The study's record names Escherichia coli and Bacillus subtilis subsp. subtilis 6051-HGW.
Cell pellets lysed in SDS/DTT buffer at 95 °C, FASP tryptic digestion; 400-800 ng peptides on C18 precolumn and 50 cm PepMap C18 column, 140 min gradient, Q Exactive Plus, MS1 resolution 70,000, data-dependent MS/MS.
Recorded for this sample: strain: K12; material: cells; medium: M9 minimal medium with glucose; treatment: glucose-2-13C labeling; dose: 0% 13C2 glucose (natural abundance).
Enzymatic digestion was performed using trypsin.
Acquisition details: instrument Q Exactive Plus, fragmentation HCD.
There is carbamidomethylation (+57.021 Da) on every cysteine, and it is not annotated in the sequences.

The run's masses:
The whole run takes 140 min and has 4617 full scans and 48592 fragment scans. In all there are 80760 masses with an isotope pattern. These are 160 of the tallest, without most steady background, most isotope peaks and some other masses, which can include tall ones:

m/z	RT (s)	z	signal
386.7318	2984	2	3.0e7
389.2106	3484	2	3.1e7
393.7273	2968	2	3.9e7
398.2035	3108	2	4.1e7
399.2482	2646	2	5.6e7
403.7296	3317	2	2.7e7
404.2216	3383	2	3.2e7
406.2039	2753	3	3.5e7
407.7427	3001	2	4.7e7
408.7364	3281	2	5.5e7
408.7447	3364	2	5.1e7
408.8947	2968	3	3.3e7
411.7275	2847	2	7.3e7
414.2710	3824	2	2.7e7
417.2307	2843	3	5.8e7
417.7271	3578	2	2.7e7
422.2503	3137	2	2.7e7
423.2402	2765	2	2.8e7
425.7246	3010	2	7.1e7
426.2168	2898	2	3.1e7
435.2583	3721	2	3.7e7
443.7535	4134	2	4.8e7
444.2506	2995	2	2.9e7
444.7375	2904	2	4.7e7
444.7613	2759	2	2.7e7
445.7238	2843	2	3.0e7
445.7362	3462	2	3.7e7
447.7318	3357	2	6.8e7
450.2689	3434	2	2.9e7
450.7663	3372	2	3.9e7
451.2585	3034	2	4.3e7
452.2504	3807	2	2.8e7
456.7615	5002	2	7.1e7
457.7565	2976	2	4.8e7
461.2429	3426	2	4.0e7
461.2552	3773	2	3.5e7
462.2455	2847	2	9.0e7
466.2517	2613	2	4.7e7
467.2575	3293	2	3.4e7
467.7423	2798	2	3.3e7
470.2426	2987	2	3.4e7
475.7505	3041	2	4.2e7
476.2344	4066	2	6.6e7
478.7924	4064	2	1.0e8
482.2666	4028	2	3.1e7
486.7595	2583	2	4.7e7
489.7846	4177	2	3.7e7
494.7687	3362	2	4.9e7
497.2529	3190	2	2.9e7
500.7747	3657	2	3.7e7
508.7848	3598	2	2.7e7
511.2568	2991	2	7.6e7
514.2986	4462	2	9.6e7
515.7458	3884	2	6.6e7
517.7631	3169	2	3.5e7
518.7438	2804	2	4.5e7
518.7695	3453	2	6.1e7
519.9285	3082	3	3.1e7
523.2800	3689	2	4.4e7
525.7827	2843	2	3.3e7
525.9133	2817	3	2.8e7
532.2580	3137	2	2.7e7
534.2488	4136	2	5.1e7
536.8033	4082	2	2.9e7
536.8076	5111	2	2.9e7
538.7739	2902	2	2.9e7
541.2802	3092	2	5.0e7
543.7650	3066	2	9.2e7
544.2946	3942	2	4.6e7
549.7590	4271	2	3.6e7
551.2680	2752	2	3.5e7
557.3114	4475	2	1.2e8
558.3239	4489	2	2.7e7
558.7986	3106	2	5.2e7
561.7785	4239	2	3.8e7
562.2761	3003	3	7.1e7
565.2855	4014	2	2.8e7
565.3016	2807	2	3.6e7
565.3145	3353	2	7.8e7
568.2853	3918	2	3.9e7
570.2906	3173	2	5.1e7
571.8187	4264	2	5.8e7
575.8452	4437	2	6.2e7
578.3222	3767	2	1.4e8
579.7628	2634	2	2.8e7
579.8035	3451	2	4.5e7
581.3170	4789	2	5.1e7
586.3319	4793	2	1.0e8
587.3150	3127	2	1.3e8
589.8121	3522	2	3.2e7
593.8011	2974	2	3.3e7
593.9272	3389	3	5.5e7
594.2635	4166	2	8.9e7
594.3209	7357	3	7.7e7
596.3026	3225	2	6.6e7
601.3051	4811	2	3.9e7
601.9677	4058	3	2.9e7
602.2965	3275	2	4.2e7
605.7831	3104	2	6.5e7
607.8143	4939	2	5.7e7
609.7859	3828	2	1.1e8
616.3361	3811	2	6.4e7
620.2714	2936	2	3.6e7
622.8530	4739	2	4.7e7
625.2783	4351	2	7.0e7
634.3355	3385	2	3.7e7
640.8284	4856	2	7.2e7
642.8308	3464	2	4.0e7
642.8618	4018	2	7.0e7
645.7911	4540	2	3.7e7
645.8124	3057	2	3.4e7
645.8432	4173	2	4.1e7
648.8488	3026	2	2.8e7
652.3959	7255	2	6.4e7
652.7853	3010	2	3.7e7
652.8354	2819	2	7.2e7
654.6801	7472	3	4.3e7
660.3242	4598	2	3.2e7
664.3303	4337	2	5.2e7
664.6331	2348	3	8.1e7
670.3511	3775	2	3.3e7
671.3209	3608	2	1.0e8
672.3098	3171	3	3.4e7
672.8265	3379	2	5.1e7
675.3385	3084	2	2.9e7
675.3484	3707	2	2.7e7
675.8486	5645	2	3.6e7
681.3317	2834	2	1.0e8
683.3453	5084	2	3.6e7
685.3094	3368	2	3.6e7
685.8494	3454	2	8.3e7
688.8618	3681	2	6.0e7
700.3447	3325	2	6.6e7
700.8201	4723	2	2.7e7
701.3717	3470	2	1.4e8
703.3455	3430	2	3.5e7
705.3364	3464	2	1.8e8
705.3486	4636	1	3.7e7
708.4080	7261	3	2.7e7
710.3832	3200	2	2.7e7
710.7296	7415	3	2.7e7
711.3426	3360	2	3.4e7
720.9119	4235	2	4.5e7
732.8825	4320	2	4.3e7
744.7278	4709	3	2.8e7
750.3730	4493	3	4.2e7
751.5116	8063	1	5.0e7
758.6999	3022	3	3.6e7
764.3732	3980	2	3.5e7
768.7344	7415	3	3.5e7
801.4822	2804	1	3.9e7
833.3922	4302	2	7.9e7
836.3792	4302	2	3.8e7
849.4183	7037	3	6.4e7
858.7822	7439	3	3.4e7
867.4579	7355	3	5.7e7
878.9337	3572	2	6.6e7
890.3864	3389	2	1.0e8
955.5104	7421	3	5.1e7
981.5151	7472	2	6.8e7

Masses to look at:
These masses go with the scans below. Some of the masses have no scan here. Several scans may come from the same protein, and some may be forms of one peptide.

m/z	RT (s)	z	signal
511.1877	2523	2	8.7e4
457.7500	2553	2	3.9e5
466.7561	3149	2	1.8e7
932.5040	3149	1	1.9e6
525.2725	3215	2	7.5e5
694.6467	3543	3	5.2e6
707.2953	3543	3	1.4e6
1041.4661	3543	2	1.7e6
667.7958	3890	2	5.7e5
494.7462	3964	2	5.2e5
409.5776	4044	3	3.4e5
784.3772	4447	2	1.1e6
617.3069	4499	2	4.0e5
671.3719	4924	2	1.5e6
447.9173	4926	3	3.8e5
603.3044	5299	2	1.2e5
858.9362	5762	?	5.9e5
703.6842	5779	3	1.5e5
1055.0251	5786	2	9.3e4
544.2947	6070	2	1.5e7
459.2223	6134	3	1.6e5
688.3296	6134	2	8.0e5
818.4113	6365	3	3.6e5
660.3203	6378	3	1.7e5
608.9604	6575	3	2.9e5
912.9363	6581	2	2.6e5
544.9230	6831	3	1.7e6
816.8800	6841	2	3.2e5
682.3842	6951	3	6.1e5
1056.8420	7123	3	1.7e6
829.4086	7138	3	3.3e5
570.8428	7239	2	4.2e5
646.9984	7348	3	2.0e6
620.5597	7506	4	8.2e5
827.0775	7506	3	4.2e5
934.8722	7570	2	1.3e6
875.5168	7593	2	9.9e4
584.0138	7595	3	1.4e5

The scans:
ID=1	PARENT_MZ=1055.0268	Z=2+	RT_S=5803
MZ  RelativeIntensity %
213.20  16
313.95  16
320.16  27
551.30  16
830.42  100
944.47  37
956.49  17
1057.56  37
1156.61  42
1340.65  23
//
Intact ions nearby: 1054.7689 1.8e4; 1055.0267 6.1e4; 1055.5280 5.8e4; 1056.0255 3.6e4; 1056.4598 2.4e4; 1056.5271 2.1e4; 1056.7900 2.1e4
Ion assignments: 830.42 (y7); 944.47 (y8); 1057.56 (y9); 1156.61 (y10); 320.16 (b3)
Possible identities:
#1 VGYINDQYVLNPTQDELK | 90%

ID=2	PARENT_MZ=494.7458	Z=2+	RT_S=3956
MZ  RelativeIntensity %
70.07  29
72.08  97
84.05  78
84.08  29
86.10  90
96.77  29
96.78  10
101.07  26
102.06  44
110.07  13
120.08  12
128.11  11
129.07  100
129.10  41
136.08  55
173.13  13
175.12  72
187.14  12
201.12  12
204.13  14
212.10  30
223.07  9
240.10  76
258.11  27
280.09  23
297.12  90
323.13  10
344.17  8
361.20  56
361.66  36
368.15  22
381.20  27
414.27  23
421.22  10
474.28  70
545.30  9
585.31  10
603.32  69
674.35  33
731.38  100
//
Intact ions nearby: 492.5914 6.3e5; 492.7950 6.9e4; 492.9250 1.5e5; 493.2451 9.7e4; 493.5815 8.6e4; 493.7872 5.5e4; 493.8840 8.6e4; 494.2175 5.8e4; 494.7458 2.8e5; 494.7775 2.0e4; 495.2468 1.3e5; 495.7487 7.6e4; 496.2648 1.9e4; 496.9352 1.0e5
Ion assignments: 175.12 (y1); 361.20 (y2); 474.28 (y3); 603.32 (y4); 731.38 (y6); 258.11 (b2); 344.17 (y2-NH3); 585.31 (y4-H2O); 421.22 (y7-H2O++); 240.10 (b2-H2O); 297.12 (b3-H2O); 368.15 (b4-H2O); 102.06 (a1); 129.07 (GA internal); 84.05 (imm E-H2O); 86.10 (imm L/I); 101.07 (imm Q)
Possible identities:
#1 EQGAELWR | 99%

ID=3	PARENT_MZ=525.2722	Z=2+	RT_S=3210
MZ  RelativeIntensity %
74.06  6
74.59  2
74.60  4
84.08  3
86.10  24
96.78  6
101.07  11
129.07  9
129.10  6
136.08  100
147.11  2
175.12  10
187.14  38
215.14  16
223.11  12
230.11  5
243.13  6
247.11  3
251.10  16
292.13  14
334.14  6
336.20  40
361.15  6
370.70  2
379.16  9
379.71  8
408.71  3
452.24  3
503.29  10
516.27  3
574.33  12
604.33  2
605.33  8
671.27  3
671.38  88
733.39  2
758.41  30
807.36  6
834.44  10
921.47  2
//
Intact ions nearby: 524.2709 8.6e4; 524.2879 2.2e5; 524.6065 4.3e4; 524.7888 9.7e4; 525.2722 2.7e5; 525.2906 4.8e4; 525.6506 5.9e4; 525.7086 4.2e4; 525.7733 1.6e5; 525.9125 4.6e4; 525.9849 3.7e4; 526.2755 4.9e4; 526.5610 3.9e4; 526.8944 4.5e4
Ion assignments: 175.12 (y1); 503.29 (y4); 574.33 (y5); 671.38 (y6); 336.20 (y6++); 758.41 (y7); 379.71 (y7++); 129.07 (b2); 292.13 (b3); 379.16 (b4); 370.70 (y7-H2O++); 452.24 (y8-H2O++); 361.15 (b4-H2O); 101.07 (a2); 516.27 (parent-H2O++); 223.11 (YS-CO internal); 251.10 (YS internal); 86.10 (imm L/I); 136.08 (imm Y)
Possible identities:
#1 GAYSPASQIR | 99%

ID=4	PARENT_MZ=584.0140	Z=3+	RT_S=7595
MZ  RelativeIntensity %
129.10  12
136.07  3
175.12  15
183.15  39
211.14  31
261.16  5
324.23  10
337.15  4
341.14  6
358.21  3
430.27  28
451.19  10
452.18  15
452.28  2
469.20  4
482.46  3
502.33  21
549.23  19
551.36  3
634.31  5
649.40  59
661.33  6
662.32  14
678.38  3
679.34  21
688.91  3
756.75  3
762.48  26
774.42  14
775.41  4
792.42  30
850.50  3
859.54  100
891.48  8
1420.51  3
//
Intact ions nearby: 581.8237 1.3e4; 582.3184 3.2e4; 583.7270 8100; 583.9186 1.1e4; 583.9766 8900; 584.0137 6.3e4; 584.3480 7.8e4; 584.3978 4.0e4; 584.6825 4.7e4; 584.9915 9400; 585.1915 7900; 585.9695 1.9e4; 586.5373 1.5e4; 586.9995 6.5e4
Ion assignments: 175.12 (y1); 502.33 (y4); 649.40 (y5); 762.48 (y6); 859.54 (y7); 430.27 (y7++); 469.20 (b4); 679.34 (b6); 792.42 (b7); 891.48 (b8); 337.15 (b3-NH3); 451.19 (b4-H2O); 452.18 (b4-NH3); 549.23 (b5-NH3); 661.33 (b6-H2O); 662.32 (b6-NH3); 774.42 (b7-H2O); 183.15 (PL-CO internal); 211.14 (PL internal); 324.23 (PLL internal); 341.14 (PQD internal); 358.21 (PLF internal)
Possible identities:
#1 QPQDPLLVPLFTLIR | 99%

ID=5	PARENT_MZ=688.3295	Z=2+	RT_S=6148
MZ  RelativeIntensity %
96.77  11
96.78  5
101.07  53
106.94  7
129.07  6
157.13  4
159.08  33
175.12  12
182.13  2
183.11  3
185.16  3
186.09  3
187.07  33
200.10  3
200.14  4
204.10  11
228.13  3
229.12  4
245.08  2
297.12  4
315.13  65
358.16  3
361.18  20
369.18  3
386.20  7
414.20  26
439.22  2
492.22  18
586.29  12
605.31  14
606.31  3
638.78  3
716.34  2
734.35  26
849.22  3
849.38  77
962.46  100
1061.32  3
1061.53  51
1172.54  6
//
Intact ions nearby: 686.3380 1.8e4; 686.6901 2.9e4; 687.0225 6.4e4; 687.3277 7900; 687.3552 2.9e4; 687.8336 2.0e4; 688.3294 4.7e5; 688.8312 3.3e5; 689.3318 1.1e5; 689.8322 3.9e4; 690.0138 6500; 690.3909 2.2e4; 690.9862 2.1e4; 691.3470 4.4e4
Ion assignments: 175.12 (y1); 361.18 (y3); 492.22 (y4); 605.31 (y5); 734.35 (y6); 849.38 (y7); 962.46 (y8); 1061.53 (y9); 187.07 (b2); 315.13 (b3); 414.20 (b4); 716.34 (y6-H2O); 586.29 (y10-H2O++); 297.12 (b3-H2O); 159.08 (a2); 386.20 (a4); 200.10 (AQ internal); 200.14 (QV-CO internal); 228.13 (QV internal); 229.12 (LD internal); 245.08 (DE internal); 358.16 (LDE internal); 101.07 (imm Q)
Possible identities:
#1 DAQVLDELMGER | 99%

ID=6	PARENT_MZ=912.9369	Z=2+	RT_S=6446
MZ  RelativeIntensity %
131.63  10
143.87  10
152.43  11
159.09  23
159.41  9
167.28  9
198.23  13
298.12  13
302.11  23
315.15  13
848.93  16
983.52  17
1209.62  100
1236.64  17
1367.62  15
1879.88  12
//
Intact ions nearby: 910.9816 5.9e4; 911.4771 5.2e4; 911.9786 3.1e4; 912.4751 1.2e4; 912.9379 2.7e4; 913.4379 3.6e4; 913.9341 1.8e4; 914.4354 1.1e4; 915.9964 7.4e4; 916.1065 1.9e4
Ion assignments: 983.52 (y9); 1209.62 (y11); 302.11 (b2); 315.15 (WQ internal); 159.09 (imm W)
Possible identities:
#1 WDWQPEPVNEALNAR | 60%

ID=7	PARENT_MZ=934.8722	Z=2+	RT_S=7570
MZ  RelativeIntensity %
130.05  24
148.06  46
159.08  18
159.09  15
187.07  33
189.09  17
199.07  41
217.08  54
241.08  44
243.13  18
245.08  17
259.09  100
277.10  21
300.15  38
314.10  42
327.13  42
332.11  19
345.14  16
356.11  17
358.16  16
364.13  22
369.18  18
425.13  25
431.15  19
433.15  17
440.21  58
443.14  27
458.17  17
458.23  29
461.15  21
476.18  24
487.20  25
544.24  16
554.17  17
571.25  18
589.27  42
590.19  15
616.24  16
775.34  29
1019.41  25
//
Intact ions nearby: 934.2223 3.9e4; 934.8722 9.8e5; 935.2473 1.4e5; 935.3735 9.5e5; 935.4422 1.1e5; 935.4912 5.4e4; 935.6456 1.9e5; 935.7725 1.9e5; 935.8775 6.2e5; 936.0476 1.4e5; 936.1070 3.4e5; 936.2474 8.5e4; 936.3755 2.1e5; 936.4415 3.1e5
Ion assignments: 148.06 (y1); 277.10 (y2); 364.13 (y3); 187.07 (b2); 300.15 (b3); 458.23 (b5); 589.27 (b6); 775.34 (b7); 1019.41 (b9); 130.05 (y1-H2O); 259.09 (y2-H2O); 461.15 (y4-H2O); 590.19 (y5-H2O); 369.18 (b4-H2O); 440.21 (b5-H2O); 571.25 (b6-H2O); 159.08 (a2); 189.09 (SE-CO internal); 199.07 (SE-H2O internal); 217.08 (SE internal); 243.13 (EL internal); 245.08 (DE internal); 314.10 (EDS-H2O internal); 332.11 (EDS internal); 358.16 (DEL internal); 431.15 (WDE internal); 433.15 (MWD internal); 487.20 (DELE internal); 159.09 (imm W)
Possible identities:
#1 DAISAMWDELEEDSEE | 99%

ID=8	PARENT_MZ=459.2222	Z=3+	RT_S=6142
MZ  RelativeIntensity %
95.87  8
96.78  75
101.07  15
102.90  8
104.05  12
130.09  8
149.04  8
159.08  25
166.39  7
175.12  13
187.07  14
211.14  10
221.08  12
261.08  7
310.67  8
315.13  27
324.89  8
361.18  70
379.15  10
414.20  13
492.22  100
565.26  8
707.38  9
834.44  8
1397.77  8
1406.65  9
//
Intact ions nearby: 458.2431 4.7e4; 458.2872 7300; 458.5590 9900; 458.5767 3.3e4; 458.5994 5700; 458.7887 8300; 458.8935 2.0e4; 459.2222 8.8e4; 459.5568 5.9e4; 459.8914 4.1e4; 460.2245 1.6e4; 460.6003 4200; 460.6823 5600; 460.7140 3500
The same neutral mass as scan 5, at another charge and at about the same time. Shared peaks include scan 5's b2, b3, b4, y1, y3 and y4.
Ion assignments: 175.12 (y1); 361.18 (y3); 492.22 (y4); 187.07 (b2); 315.13 (b3); 414.20 (b4); 159.08 (a2); 101.07 (imm Q); 104.05 (imm M)
Possible identities:
#1 DAQVLDELMGER | 99%

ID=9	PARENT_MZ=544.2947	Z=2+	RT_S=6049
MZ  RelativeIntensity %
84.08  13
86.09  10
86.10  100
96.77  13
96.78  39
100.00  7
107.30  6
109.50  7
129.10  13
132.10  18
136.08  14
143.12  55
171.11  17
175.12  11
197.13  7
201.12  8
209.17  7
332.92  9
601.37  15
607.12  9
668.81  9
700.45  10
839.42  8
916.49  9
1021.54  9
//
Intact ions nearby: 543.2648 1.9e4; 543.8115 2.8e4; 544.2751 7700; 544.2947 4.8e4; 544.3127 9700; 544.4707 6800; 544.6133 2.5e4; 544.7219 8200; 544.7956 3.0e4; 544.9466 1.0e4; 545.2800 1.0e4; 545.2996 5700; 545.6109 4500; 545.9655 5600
Ion assignments: nothing assigned
Possible identities: not identified

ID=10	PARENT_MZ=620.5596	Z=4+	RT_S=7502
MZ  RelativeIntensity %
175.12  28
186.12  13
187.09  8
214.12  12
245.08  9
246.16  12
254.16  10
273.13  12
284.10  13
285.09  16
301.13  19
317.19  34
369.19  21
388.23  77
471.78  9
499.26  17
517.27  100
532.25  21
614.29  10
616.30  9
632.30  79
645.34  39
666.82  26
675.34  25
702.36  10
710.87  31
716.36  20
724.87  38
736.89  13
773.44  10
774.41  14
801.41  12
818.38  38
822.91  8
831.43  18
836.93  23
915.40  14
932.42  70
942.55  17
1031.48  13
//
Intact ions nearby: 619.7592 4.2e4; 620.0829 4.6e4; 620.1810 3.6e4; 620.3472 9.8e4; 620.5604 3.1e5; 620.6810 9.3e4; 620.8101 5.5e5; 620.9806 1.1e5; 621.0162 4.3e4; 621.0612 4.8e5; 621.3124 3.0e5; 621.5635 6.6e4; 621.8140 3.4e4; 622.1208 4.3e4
Ion assignments: 175.12 (y1); 246.16 (y2); 317.19 (y3); 388.23 (y4); 517.27 (y5); 632.30 (y6); 818.38 (y7); 932.42 (y8); 1031.48 (y9); 254.16 (b2); 369.19 (b3); 532.25 (b4); 645.34 (b5); 773.44 (b6); 675.34 (b10++); 724.87 (b11++); 774.41 (b12++); 831.43 (b13++); 499.26 (y5-H2O); 614.29 (y6-H2O); 915.40 (y8-NH3); 666.82 (b10-NH3++); 716.36 (b11-NH3++); 822.91 (b13-NH3++); 616.30 (parent-NH3++++); 186.12 (NV-CO internal); 214.12 (NV internal); 245.08 (DE internal); 273.13 (WN-CO internal); 301.13 (WN internal)
Possible identities:
#1 RPDYIKEFWNVVNWDEAAAR | 99%

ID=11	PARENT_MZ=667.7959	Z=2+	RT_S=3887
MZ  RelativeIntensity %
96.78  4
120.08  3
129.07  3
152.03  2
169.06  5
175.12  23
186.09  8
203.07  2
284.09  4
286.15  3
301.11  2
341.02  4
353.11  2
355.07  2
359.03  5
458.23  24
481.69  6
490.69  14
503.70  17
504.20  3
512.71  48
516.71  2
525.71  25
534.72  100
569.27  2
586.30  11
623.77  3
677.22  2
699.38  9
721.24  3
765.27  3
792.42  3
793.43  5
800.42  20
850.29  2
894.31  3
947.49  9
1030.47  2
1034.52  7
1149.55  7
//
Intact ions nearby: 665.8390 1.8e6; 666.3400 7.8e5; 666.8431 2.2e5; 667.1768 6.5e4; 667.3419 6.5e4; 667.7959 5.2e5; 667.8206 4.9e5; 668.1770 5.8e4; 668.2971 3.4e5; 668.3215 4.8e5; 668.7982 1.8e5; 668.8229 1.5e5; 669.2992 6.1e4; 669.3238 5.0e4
Ion assignments: nothing assigned
Possible identities: none found
Part of the spectrum fits: GQDSFTIQPGER/2 at m/z 667.82, with 175.12 (y1); 186.09 (b2); 301.11 (b3); 458.23 (y4); 586.30 (y5); 699.38 (y6); 800.42 (y7); 947.49 (y8); 1034.52 (y9); 1149.55 (y10)

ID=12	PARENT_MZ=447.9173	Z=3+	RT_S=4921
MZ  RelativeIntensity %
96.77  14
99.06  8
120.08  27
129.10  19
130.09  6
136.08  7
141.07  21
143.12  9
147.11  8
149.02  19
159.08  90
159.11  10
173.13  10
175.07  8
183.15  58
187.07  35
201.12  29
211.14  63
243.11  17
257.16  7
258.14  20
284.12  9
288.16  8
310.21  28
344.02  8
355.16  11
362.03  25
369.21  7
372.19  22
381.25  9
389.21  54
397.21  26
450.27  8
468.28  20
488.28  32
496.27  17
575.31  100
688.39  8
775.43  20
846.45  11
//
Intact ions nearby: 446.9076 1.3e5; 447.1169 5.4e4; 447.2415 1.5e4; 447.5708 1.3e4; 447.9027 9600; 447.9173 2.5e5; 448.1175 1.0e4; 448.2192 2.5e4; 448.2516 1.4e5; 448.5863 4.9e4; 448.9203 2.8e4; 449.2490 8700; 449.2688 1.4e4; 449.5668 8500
Ion assignments: 147.11 (y1); 389.21 (y3); 488.28 (y4); 575.31 (y5); 288.16 (y5++); 688.39 (y6); 775.43 (y7); 187.07 (b2); 284.12 (b3); 397.21 (b4); 496.27 (b5); 129.10 (y1-H2O); 130.09 (y1-NH3); 257.16 (y2-H2O); 258.14 (y2-NH3); 372.19 (y3-NH3); 159.08 (a2); 369.21 (a4); 468.28 (a5); 173.13 (SL-CO internal); 183.15 (PL-CO internal); 201.12 (SL internal); 211.14 (PL internal); 243.11 (NQ internal); 310.21 (PLV internal); 381.25 (APLV internal)
Possible identities:
#1 DAPLVASLSVNQK | 99%

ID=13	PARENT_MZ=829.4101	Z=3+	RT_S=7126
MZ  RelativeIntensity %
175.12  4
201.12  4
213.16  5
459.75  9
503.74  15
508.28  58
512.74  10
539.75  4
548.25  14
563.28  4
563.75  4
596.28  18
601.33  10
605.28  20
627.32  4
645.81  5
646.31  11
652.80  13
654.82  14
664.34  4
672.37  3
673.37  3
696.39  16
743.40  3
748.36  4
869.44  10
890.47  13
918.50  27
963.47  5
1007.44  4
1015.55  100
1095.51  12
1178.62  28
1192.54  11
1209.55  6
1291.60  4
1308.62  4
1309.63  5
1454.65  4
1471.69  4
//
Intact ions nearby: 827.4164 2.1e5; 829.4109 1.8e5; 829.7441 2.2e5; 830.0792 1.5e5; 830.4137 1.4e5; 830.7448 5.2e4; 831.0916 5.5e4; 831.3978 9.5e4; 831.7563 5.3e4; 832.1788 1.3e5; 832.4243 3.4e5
Ion assignments: 918.50 (y8); 459.75 (y8++); 1015.55 (y9); 508.28 (y9++); 1178.62 (y10); 664.34 (b6); 512.74 (b10++); 1095.51 (b11); 548.25 (b11++); 1209.55 (b12); 605.28 (b12++); 1308.62 (b13); 654.82 (b13++); 1471.69 (b14); 673.37 (y6-NH3); 748.36 (b7-NH3); 1007.44 (b10-NH3); 503.74 (b10-H2O++); 539.75 (b11-NH3++); 1192.54 (b12-NH3); 596.28 (b12-H2O++); 1291.60 (b13-NH3); 645.81 (b13-H2O++); 646.31 (b13-NH3++); 1454.65 (b14-NH3); 201.12 (VT internal); 627.32 (PPMSTL internal); 1309.63 (b13 iso1)
Possible identities:
#1 QLGHEVTGSDANVYPPMSTLLEK | 90%

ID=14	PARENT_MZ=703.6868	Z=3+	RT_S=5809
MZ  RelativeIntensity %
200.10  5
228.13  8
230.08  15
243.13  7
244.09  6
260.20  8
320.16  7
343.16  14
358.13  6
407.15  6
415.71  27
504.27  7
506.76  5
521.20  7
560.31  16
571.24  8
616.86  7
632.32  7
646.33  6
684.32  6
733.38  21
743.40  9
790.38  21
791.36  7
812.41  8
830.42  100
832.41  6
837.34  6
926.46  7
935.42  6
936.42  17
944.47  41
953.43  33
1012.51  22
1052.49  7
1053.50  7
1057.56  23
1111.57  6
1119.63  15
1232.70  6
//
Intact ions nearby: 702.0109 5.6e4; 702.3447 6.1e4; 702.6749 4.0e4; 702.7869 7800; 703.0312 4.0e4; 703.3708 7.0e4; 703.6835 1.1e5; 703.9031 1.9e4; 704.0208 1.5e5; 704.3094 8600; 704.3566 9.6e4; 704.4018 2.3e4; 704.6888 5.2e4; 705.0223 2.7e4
Same neutral mass as scan 1, at another charge and at about the same time. Shared peaks include scan 1's b3, y7, y8 and y9.
Ion assignments: 260.20 (y2); 504.27 (y4); 632.32 (y5); 733.38 (y6); 830.42 (y7); 415.71 (y7++); 944.47 (y8); 1057.56 (y9); 320.16 (b3); 790.38 (b7); 953.43 (b8); 1052.49 (b9); 812.41 (y7-H2O); 926.46 (y8-H2O); 935.42 (b8-H2O); 936.42 (b8-NH3); 228.13 (IN internal); 230.08 (ND internal); 243.13 (EL internal); 244.09 (DQ internal); 343.16 (IND internal); 358.13 (NDQ internal); 407.15 (DQY internal); 521.20 (NDQY internal); 571.24 (PTQDE internal)
Possible identities:
#1 VGYINDQYVLNPTQDELK | 99%

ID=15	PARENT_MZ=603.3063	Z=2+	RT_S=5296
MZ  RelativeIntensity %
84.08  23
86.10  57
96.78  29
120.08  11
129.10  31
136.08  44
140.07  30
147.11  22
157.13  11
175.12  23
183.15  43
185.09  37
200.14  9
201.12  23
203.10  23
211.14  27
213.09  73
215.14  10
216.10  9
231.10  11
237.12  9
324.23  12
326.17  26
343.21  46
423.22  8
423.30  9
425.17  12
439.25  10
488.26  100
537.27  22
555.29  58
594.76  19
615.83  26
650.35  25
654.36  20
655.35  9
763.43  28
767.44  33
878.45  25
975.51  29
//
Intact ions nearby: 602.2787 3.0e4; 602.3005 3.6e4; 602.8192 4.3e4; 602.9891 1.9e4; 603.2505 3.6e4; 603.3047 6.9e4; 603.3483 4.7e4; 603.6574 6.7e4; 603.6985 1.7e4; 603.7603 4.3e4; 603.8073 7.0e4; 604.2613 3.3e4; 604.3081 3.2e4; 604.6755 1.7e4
Ion assignments: 147.11 (y1); 423.22 (y3); 537.27 (y4); 650.35 (y5); 763.43 (y6); 878.45 (y7); 975.51 (y8); 488.26 (y8++); 231.10 (b2); 129.10 (y1-H2O); 213.09 (b2-H2O); 425.17 (b4-H2O); 203.10 (a2); 326.17 (PDL internal); 439.25 (PDLL internal); 84.08 (imm K-NH3); 86.10 (imm L/I); 120.08 (imm F)
Possible identities:
#1 ETPDLLNFEK | 99%

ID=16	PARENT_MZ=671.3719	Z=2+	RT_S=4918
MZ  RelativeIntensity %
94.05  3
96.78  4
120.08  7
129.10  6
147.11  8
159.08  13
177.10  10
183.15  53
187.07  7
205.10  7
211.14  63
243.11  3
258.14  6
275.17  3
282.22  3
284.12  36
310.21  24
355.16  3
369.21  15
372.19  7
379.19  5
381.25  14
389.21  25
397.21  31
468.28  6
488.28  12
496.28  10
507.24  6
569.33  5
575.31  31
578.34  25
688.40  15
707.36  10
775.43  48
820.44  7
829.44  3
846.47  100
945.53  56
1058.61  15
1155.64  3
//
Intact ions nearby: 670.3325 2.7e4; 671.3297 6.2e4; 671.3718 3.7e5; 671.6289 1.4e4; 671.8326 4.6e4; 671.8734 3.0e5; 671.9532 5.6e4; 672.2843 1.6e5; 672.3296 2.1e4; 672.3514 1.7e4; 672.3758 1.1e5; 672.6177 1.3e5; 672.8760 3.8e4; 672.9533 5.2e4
The same neutral mass as scan 12, at another charge and at about the same time. Shared peaks include that scan's b4, b5, y1, y3, y4, y5, y6 and y7.
Ion assignments: 147.11 (y1); 275.17 (y2); 389.21 (y3); 488.28 (y4); 575.31 (y5); 688.40 (y6); 775.43 (y7); 846.47 (y8); 945.53 (y9); 1058.61 (y10); 578.34 (y11++); 187.07 (b2); 284.12 (b3); 397.21 (b4); 496.28 (b5); 129.10 (y1-H2O); 258.14 (y2-NH3); 372.19 (y3-NH3); 829.44 (y8-NH3); 569.33 (y11-H2O++); 379.19 (b4-H2O); 159.08 (a2); 369.21 (a4); 468.28 (a5); 183.15 (PL-CO internal); 211.14 (PL internal); 243.11 (NQ internal); 310.21 (PLV internal); 381.25 (APLV internal)
Possible identities:
#1 DAPLVASLSVNQK | 99%

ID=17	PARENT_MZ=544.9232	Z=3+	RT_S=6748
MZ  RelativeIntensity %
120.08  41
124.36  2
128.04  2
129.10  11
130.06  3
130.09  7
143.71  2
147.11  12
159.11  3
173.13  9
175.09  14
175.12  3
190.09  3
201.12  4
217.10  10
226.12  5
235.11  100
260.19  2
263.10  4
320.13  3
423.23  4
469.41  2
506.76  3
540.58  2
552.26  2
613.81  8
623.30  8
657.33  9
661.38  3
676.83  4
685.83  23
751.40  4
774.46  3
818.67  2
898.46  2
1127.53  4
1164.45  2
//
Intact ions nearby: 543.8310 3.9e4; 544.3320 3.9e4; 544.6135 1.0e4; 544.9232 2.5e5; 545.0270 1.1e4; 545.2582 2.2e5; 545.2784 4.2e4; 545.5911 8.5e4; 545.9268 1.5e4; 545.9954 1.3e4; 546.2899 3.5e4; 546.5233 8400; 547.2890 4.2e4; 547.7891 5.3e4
Ion assignments: 147.11 (y1); 423.23 (y3); 552.26 (y4); 623.30 (y5); 751.40 (y6); 898.46 (y7); 506.76 (y8++); 1127.53 (y9); 613.81 (y10++); 657.33 (y11++); 685.83 (y12++); 263.10 (b2); 320.13 (b3); 129.10 (y1-H2O); 130.09 (y1-NH3); 676.83 (y12-H2O++); 235.11 (a2); 120.08 (imm F)
Possible identities:
#1 DFGSVDNFKAEFEK | 99%

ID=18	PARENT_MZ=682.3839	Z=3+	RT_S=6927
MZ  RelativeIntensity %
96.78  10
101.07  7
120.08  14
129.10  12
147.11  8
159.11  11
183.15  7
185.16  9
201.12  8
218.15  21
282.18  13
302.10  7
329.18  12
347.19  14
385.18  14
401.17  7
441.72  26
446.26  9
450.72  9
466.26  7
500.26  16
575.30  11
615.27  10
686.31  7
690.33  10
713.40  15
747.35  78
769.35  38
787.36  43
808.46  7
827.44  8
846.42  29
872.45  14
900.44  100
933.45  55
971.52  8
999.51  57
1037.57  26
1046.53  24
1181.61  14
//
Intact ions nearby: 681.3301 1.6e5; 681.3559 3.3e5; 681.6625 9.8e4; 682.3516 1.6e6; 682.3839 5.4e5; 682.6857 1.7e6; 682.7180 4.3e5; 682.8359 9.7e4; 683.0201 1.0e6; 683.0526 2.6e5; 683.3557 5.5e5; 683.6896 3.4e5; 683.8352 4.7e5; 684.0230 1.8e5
Ion assignments: 713.40 (y6); 827.44 (y7); 1037.57 (y9); 808.46 (y15++); 101.07 (imm Q)
Possible identities:
#1 TTQVPPSALLPLNPEQLAR | 60%
Probably mixed in: DRVEDATLVLSVGDEVEAK/3 at m/z 682.35, with 147.11 (y1); 218.15 (y2); 347.19 (y3); 446.26 (y4); 575.30 (y5); 615.27 (b5); 686.31 (b6); 690.33 (y6); 747.35 (y7); 787.36 (b7); 846.42 (y8); 900.44 (b8); 933.45 (y9); 999.51 (b9); 1046.53 (y10)

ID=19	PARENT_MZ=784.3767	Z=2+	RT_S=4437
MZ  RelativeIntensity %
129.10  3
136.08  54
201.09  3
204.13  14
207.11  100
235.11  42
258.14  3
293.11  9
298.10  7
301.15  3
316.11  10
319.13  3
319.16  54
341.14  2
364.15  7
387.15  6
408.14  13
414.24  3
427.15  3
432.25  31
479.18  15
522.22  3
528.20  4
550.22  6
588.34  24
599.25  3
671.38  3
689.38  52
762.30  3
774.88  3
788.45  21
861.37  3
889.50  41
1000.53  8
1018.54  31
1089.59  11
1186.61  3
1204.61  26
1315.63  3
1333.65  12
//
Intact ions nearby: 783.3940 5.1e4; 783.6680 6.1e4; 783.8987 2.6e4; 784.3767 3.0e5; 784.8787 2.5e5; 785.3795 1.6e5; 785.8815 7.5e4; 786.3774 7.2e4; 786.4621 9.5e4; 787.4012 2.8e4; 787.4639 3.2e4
Ion assignments: nothing assigned
Possible identities: unassigned

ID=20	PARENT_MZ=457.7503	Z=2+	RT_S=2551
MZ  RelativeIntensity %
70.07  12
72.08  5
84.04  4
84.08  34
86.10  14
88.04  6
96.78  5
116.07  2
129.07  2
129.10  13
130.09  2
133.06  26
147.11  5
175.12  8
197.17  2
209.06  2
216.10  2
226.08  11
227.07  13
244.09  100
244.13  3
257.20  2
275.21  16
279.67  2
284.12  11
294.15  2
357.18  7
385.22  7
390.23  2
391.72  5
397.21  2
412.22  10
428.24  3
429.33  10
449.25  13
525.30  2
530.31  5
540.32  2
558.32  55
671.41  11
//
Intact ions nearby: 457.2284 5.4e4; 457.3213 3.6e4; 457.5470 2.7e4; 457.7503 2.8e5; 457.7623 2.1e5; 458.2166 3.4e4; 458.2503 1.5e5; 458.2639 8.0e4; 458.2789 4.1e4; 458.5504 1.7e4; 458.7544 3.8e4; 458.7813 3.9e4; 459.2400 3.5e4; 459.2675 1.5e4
Ion assignments: 147.11 (y1); 275.21 (y2); 390.23 (y3); 558.32 (y5); 279.67 (y5++); 671.41 (y6); 244.09 (b2); 357.18 (b3); 129.10 (y1-H2O); 130.09 (y1-NH3); 257.20 (y2-H2O); 540.32 (y5-H2O); 391.72 (y7-NH3++); 226.08 (b2-H2O); 227.07 (b2-NH3); 88.04 (a1); 216.10 (a2); 244.13 (DK internal); 284.12 (PAD internal); 397.21 (LPAD internal); 412.22 (PADK internal); 70.07 (imm P); 84.04 (imm Q-NH3); 84.08 (imm K-NH3); 86.10 (imm L/I)
Possible identities:
#1 DQLPADKK | 99%

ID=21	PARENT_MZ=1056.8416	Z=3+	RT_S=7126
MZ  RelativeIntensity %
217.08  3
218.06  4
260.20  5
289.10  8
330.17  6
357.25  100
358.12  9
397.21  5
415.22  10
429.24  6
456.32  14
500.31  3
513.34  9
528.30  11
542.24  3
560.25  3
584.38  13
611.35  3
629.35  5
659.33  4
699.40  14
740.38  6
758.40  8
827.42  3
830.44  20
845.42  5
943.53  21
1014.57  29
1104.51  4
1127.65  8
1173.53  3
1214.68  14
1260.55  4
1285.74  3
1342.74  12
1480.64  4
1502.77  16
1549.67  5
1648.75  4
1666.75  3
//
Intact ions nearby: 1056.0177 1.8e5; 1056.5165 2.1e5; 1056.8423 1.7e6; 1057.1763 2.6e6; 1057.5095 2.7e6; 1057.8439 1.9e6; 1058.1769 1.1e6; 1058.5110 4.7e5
Ion assignments: 260.20 (y2); 357.25 (y3); 456.32 (y4); 513.34 (y5); 584.38 (y6); 699.40 (y7); 830.44 (y8); 943.53 (y9); 1014.57 (y10); 1127.65 (y11); 1214.68 (y12); 1342.74 (y14); 1502.77 (y15); 415.22 (b4); 528.30 (b5); 629.35 (b6); 758.40 (b7); 845.42 (b8); 1104.51 (b11); 1480.64 (b15); 1666.75 (b17); 397.21 (b4-H2O); 611.35 (b6-H2O); 740.38 (b7-H2O); 827.42 (b8-H2O); 1173.53 (b12-H2O); 1260.55 (b13-H2O); 1549.67 (b16-H2O); 500.31 (a5); 217.08 (SE internal); 218.06 (CG internal); 289.10 (CGA internal); 330.17 (SEI internal); 429.24 (VSEI internal)
Possible identities:
#1 VVSEITESN[Deamidated]GSSSMASVCGASLALMDAGVPIK | 95%

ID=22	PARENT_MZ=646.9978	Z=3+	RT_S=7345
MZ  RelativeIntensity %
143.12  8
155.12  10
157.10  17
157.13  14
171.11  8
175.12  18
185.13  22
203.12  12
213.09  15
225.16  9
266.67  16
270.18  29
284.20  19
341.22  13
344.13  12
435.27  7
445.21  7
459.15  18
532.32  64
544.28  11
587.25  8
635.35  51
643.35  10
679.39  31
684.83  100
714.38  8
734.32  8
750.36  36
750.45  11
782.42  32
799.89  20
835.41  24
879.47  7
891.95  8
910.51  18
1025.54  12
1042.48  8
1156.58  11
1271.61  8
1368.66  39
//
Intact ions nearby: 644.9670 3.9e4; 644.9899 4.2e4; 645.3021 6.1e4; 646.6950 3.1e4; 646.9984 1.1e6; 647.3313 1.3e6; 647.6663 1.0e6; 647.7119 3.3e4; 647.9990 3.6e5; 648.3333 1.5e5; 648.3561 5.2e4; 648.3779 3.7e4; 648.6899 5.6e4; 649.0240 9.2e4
Ion assignments: 175.12 (y1); 635.35 (y5); 782.42 (y6); 910.51 (y7); 1025.54 (y8); 1156.58 (y9); 1271.61 (y10); 1368.66 (y11); 684.83 (y11++); 750.36 (y12++); 799.89 (y13++); 835.41 (y14++); 891.95 (y15++); 157.10 (b2); 270.18 (b3); 341.22 (b4); 143.12 (AV-CO internal); 157.13 (LA-CO internal); 171.11 (AV internal); 185.13 (LA internal); 213.09 (PD internal); 284.20 (VLA internal); 344.13 (MPD internal); 459.15 (PDMD internal); 587.25 (PDMDK internal); 734.32 (PDMDKF internal)
Possible identities:
#1 GVLAVMPDMDKFPYTVR | 99%

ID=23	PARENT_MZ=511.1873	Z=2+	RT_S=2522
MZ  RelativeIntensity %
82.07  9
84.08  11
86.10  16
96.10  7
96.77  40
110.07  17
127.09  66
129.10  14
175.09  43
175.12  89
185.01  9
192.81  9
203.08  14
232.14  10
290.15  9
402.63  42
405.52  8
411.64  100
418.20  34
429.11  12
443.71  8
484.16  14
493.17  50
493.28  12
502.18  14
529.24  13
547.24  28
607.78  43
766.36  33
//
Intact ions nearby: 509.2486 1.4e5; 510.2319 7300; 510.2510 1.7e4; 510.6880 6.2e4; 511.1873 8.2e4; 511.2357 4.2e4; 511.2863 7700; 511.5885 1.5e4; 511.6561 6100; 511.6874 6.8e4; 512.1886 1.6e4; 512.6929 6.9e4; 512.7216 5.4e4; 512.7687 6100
Ion assignments: nothing assigned
Possible identities: no reliable match

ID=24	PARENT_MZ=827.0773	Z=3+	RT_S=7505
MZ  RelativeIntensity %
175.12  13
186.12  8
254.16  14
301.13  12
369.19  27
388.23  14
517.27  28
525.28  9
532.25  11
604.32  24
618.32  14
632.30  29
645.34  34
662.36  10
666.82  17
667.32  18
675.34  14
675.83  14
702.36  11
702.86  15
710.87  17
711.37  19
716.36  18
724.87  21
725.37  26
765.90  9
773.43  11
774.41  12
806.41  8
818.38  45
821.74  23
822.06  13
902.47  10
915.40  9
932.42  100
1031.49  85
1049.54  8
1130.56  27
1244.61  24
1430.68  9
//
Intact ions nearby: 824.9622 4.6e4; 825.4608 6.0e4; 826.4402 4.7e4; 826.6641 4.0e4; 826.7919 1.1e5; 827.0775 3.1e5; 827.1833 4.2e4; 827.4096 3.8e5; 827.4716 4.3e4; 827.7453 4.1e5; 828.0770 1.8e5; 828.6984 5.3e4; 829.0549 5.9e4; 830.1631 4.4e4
Same neutral mass as scan 10, at another charge and at about the same time. Shared peaks include scan 10's b12++, y1, y4, y5, y6, y7, y8 and y9.
Ion assignments: 175.12 (y1); 388.23 (y4); 517.27 (y5); 632.30 (y6); 818.38 (y7); 932.42 (y8); 1031.49 (y9); 1130.56 (y10); 1244.61 (y11); 1430.68 (y12); 254.16 (b2); 369.19 (b3); 532.25 (b4); 645.34 (b5); 773.43 (b6); 902.47 (b7); 1049.54 (b8); 525.28 (b8++); 618.32 (b9++); 675.34 (b10++); 724.87 (b11++); 774.41 (b12++); 915.40 (y8-NH3); 666.82 (b10-NH3++); 716.36 (b11-NH3++); 765.90 (b12-NH3++); 301.13 (WN internal); 667.32 (b10-NH3++ iso1); 725.37 (b11++ iso1)
Possible identities:
#1 RPDYIKEFWNVVNWDEAAAR | 99%

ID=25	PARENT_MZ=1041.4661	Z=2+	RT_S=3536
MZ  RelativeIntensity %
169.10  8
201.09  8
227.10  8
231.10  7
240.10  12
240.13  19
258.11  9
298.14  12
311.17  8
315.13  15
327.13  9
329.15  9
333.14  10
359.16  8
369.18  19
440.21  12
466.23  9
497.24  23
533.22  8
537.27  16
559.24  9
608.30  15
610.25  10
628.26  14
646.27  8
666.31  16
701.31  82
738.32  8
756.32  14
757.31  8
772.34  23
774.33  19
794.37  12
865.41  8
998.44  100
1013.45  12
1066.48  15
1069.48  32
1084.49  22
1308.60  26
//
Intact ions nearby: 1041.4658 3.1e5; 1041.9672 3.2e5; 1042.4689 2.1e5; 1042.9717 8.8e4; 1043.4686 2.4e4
Ion assignments: 333.14 (y3); 533.22 (y5); 701.31 (y7); 772.34 (y8); 998.44 (y10); 1069.48 (y11); 1308.60 (y14); 201.09 (b2); 559.24 (b5); 646.27 (b6); 774.33 (b7); 1013.45 (b10); 1084.49 (b11); 315.13 (y3-H2O); 628.26 (b6-H2O); 756.32 (b7-H2O); 1066.48 (b11-H2O); 169.10 (PA internal); 227.10 (PE internal); 231.10 (TE internal); 240.10 (EQ-H2O internal); 240.13 (PAA internal); 258.11 (EQ internal); 298.14 (APE internal); 311.17 (PAAA internal); 329.15 (AEQ internal); 359.16 (TEQ internal); 369.18 (AAPE internal); 466.23 (PEAPA internal); 497.24 (PAAEQ internal); 537.27 (PAAAPE internal)
Possible identities:
#1 EATEQSQPAAAPEAPAAEQGE | 99%

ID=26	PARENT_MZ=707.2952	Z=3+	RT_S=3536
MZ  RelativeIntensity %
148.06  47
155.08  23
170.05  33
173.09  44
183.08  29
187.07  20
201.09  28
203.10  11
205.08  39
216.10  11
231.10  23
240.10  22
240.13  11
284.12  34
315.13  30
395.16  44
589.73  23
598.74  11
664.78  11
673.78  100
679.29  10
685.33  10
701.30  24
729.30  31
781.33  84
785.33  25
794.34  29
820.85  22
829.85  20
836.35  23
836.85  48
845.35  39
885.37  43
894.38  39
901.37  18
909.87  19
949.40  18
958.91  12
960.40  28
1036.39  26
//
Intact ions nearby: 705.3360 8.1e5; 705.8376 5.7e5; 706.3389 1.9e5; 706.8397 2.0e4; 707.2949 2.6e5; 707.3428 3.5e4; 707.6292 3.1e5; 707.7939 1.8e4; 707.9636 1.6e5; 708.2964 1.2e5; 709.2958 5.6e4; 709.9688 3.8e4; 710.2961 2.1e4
Ion assignments: 148.06 (y1); 205.08 (y2); 1036.39 (y10); 201.09 (b2); 187.07 (y2-H2O); 315.13 (y3-H2O); 183.08 (b2-H2O); 284.12 (b3-H2O); 173.09 (a2); 240.13 (PAA internal)
Possible identities:
#1 EATEQSQPAAAPEAPAAEQGE plus a calcium ion in place of two protons (+37.947 Da), site not determined | 40%

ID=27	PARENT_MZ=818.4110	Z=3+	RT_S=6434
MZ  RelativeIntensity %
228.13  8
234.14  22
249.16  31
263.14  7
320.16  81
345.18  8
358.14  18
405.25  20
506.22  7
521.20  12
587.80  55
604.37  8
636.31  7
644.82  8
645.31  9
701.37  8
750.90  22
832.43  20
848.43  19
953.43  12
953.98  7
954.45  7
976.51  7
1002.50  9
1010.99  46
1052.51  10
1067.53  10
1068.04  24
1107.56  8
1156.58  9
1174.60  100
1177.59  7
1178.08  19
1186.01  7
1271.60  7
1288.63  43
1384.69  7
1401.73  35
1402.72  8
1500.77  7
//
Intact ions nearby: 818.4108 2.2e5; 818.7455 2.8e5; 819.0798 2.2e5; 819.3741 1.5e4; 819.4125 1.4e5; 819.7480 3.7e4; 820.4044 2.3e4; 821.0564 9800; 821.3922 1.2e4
Against scan 1, this peptide measures about 344.17 Da heavier. Shared peaks include scan 1's b3. Moved by the same mass: that scan's y7 to 1174.60 (y10 here), y8 to 1288.63 (y11 here), y9 to 1401.73 (y12 here), y10 to 1500.77 (y13 here).
Ion assignments: 234.14 (y2); 604.37 (y5); 848.43 (y7); 976.51 (y8); 1174.60 (y10); 587.80 (y10++); 1288.63 (y11); 644.82 (y11++); 1401.73 (y12); 701.37 (y12++); 1500.77 (y13); 750.90 (y13++); 832.43 (y14++); 953.98 (y16++); 1010.99 (y17++); 1067.53 (y18++); 1177.59 (y20++); 320.16 (b3); 953.43 (b8); 1052.51 (b9); 345.18 (y3-H2O); 1156.58 (y10-H2O); 1271.60 (y11-NH3); 636.31 (y11-NH3++); 1384.69 (y12-NH3); 1002.50 (y17-NH3++); 228.13 (IN internal); 263.14 (YV internal); 358.14 (NDQ internal); 506.22 (YIND internal); 521.20 (NDQY internal); 1068.04 (y18++ iso1)
Possible identities:
#1 VGYINDQYVLNPTQDELKESK | 99%

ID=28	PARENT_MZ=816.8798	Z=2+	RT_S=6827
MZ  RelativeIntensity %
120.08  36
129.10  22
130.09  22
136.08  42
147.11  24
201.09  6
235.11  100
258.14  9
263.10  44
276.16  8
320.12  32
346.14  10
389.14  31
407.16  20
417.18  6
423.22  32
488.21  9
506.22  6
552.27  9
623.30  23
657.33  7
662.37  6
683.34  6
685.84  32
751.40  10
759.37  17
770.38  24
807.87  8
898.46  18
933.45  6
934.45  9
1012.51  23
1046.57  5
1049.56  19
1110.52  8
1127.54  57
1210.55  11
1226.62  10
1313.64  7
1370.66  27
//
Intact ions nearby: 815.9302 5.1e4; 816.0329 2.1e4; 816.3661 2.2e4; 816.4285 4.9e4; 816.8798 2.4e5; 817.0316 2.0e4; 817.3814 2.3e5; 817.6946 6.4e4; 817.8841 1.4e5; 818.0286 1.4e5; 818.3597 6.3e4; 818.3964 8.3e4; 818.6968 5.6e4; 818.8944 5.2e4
Same neutral mass as scan 17, in a different charge state. The peaks in common include that scan's y3, y4, y5, y6, y7, y9, y11++ and y12++.
Ion assignments: 147.11 (y1); 276.16 (y2); 423.22 (y3); 552.27 (y4); 623.30 (y5); 751.40 (y6); 898.46 (y7); 1012.51 (y8); 1127.54 (y9); 1226.62 (y10); 1313.64 (y11); 657.33 (y11++); 1370.66 (y12); 685.84 (y12++); 759.37 (y13++); 263.10 (b2); 320.12 (b3); 407.16 (b4); 506.22 (b5); 1210.55 (b11); 129.10 (y1-H2O); 130.09 (y1-NH3); 258.14 (y2-H2O); 1110.52 (y9-NH3); 389.14 (b4-H2O); 488.21 (b5-H2O); 235.11 (a2); 807.87 (parent-H2O++); 201.09 (AE internal); 120.08 (imm F)
Possible identities:
#1 DFGSVDNFKAEFEK | 99%

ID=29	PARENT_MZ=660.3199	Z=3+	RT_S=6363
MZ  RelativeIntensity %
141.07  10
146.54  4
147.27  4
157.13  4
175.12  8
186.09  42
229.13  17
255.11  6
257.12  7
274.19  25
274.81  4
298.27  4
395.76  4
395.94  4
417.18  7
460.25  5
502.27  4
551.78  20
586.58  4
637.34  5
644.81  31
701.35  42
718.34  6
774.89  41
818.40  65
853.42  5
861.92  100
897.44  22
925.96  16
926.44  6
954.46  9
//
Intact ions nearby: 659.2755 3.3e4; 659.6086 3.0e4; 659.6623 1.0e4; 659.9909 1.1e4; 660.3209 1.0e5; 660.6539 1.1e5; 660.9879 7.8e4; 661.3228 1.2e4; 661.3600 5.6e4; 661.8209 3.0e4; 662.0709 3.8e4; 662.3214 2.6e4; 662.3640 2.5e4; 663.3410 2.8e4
Ion assignments: 175.12 (y1); 274.19 (y2); 460.25 (y4); 718.34 (y6); 551.78 (y9++); 644.81 (y11++); 701.35 (y12++); 774.89 (y13++); 818.40 (y14++); 861.92 (y15++); 897.44 (y16++); 925.96 (y17++); 954.46 (y18++); 186.09 (b3); 257.12 (b4); 229.13 (a4)
Possible identities:
#1 AGGASSFLADRVEEEGEVR | 99%

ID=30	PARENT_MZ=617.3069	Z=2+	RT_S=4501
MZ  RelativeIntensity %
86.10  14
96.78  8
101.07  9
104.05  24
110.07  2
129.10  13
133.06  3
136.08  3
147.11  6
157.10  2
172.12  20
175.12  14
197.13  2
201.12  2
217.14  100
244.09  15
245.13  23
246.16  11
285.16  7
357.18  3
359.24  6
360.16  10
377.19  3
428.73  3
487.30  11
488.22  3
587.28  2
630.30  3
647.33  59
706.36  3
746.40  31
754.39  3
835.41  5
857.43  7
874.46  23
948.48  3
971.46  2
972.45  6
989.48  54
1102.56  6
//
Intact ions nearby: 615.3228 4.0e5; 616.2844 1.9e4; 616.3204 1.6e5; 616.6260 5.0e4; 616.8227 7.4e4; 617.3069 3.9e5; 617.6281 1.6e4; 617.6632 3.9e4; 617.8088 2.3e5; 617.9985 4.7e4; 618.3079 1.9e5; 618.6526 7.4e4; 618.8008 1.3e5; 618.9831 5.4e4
Ion assignments: 175.12 (y1); 246.16 (y2); 359.24 (y3); 487.30 (y4); 647.33 (y5); 746.40 (y6); 874.46 (y7); 989.48 (y8); 1102.56 (y9); 245.13 (b2); 360.16 (b3); 488.22 (b4); 630.30 (y5-NH3); 857.43 (y7-NH3); 972.45 (y8-NH3); 217.14 (a2); 244.09 (DQ internal); 357.18 (LDQ internal); 86.10 (imm L/I); 101.07 (imm Q); 104.05 (imm M)
Possible identities:
#1 MLDQVCQLAR | 99%

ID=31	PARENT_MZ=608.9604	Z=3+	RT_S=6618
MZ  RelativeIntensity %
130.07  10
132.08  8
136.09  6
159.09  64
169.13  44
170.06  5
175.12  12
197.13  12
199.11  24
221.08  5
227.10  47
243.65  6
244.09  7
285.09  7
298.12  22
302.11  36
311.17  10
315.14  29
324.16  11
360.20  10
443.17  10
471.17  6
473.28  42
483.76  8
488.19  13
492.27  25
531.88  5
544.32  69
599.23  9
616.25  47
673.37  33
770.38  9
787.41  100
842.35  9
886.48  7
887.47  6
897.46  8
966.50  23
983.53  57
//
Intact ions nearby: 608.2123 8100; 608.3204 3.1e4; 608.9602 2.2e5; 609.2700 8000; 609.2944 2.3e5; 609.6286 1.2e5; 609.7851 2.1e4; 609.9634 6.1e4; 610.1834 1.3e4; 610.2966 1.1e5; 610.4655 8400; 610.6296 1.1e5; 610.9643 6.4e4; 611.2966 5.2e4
Ion assignments: 175.12 (y1); 360.20 (y3); 473.28 (y4); 544.32 (y5); 673.37 (y6); 787.41 (y7); 886.48 (y8); 983.53 (y9); 492.27 (y9++); 302.11 (b2); 488.19 (b3); 616.25 (b4); 842.35 (b6); 770.38 (y7-NH3); 966.50 (y9-NH3); 483.76 (y9-NH3++); 599.23 (b4-NH3); 169.13 (PV-CO internal); 197.13 (PV internal); 199.11 (PE-CO internal); 227.10 (PE internal); 244.09 (NE internal); 311.17 (PVN internal); 315.14 (WQ internal); 324.16 (PEP internal); 159.09 (imm W)
Possible identities:
#1 WDWQPEPVNEALNAR | 99%

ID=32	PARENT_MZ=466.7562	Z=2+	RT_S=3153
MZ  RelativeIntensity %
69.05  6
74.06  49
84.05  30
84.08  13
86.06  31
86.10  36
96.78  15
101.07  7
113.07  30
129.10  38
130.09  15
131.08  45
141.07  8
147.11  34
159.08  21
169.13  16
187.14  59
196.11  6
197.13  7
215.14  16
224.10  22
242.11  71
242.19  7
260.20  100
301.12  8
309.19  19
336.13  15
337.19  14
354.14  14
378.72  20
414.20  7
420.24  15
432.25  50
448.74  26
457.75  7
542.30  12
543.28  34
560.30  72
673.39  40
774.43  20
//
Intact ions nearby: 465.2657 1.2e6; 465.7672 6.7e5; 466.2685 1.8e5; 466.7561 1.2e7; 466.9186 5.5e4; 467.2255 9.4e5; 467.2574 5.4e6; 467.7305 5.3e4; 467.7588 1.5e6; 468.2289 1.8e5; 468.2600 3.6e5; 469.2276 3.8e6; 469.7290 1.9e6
Ion assignments: 147.11 (y1); 260.20 (y2); 432.25 (y4); 560.30 (y5); 673.39 (y6); 337.19 (y6++); 774.43 (y7); 159.08 (b2); 129.10 (y1-H2O); 130.09 (y1-NH3); 242.19 (y2-H2O); 542.30 (y5-H2O); 543.28 (y5-NH3); 378.72 (y7-H2O++); 141.07 (b2-H2O); 242.11 (b3-H2O); 131.08 (a2); 457.75 (parent-H2O++); 187.14 (TL-CO internal); 197.13 (TL-H2O internal); 215.14 (TL internal); 301.12 (QGD internal); 414.20 (LQGD internal); 74.06 (imm T); 84.05 (imm Q-NH3); 84.08 (imm K-NH3); 86.10 (imm L/I); 101.07 (imm Q)
Possible identities:
#1 GTTLQGDLK | 99%

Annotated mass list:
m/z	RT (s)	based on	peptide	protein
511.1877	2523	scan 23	unassigned	-
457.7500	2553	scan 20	DQLPADKK	sodA
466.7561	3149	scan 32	GTTLQGDLK	sodA
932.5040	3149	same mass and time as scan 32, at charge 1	GTTLQGDLK	sodA
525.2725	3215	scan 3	GAYSPASQIR	rlmI
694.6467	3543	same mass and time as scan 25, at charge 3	EATEQSQPAAAPEAPAAEQGE	pnp
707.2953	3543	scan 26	EATEQSQPAAAPEAPAAEQGE with a calcium ion in place of two protons (+37.947 Da) (unlocalised) (only a guess)	pnp, if the peptide is right
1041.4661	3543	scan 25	EATEQSQPAAAPEAPAAEQGE	pnp
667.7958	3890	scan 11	unassigned	-
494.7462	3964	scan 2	EQGAELWR	cysJ
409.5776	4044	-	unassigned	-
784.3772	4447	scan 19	unassigned	-
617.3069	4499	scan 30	MLDQVCQLAR	cysQ
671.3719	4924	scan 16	DAPLVASLSVNQK	cysJ
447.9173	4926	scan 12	DAPLVASLSVNQK	cysJ
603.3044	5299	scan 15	ETPDLLNFEK	hrpA
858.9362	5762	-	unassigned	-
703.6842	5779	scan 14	VGYINDQYVLNPTQDELK	pnp
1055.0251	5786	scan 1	VGYINDQYVLNPTQDELK	pnp
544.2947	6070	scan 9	unassigned	-
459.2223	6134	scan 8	DAQVLDELMGER	pnp
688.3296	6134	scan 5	DAQVLDELMGER	pnp
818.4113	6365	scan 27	VGYINDQYVLNPTQDELKESK	pnp
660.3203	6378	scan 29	AGGASSFLADRVEEEGEVR	cysJ
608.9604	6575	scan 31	WDWQPEPVNEALNAR	pnp
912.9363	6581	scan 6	WDWQPEPVNEALNAR (uncertain)	pnp, if the peptide is right
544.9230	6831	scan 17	DFGSVDNFKAEFEK	sodA
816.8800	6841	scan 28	DFGSVDNFKAEFEK	sodA
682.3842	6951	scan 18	TTQVPPSALLPLNPEQLAR (uncertain)	cysJ, if the peptide is right
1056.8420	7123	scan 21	VVSEITESN[Deamidated]GSSSMASVCGASLALMDAGVPIK	pnp
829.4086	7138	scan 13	QLGHEVTGSDANVYPPMSTLLEK	mpl
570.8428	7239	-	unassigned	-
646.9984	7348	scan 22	GVLAVMPDMDKFPYTVR	pnp
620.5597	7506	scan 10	RPDYIKEFWNVVNWDEAAAR	sodA
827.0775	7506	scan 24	RPDYIKEFWNVVNWDEAAAR	sodA
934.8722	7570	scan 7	DAISAMWDELEEDSEE	ycdY
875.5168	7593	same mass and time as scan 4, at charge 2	QPQDPLLVPLFTLIR	ycdY
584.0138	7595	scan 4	QPQDPLLVPLFTLIR	ycdY

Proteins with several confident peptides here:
- Scans 1, 5, 8, 14, 21, 22, 25, 27 and 31: 7 peptides of Polyribonucleotide nucleotidyltransferase (pnp, Q8X9M3). These scans cover residues 154-174, 231-245, 361-372, 410-458 and 691-711 of its 711 residues. Scans 6 and 26 may belong here too.
- Scans 2, 12, 16 and 29: 3 peptides of Sulfite reductase [NADPH] flavoprotein alpha-component (cysJ, P38038). These scans cover residues 234-246, 418-436 and 534-541 of its 599 residues. Scan 18 may belong here too.
- Scans 4 and 7: 2 peptides of Chaperone protein YcdY (ycdY, P75915). These scans cover residues 18-32 and 169-184 of its 184 residues.
- Scans 10, 17, 20, 24, 28 and 32: 4 peptides of Superoxide dismutase [Mn] (sodA, P66828). These scans cover residues 62-69, 92-100, 106-119 and 182-201 of its 206 residues.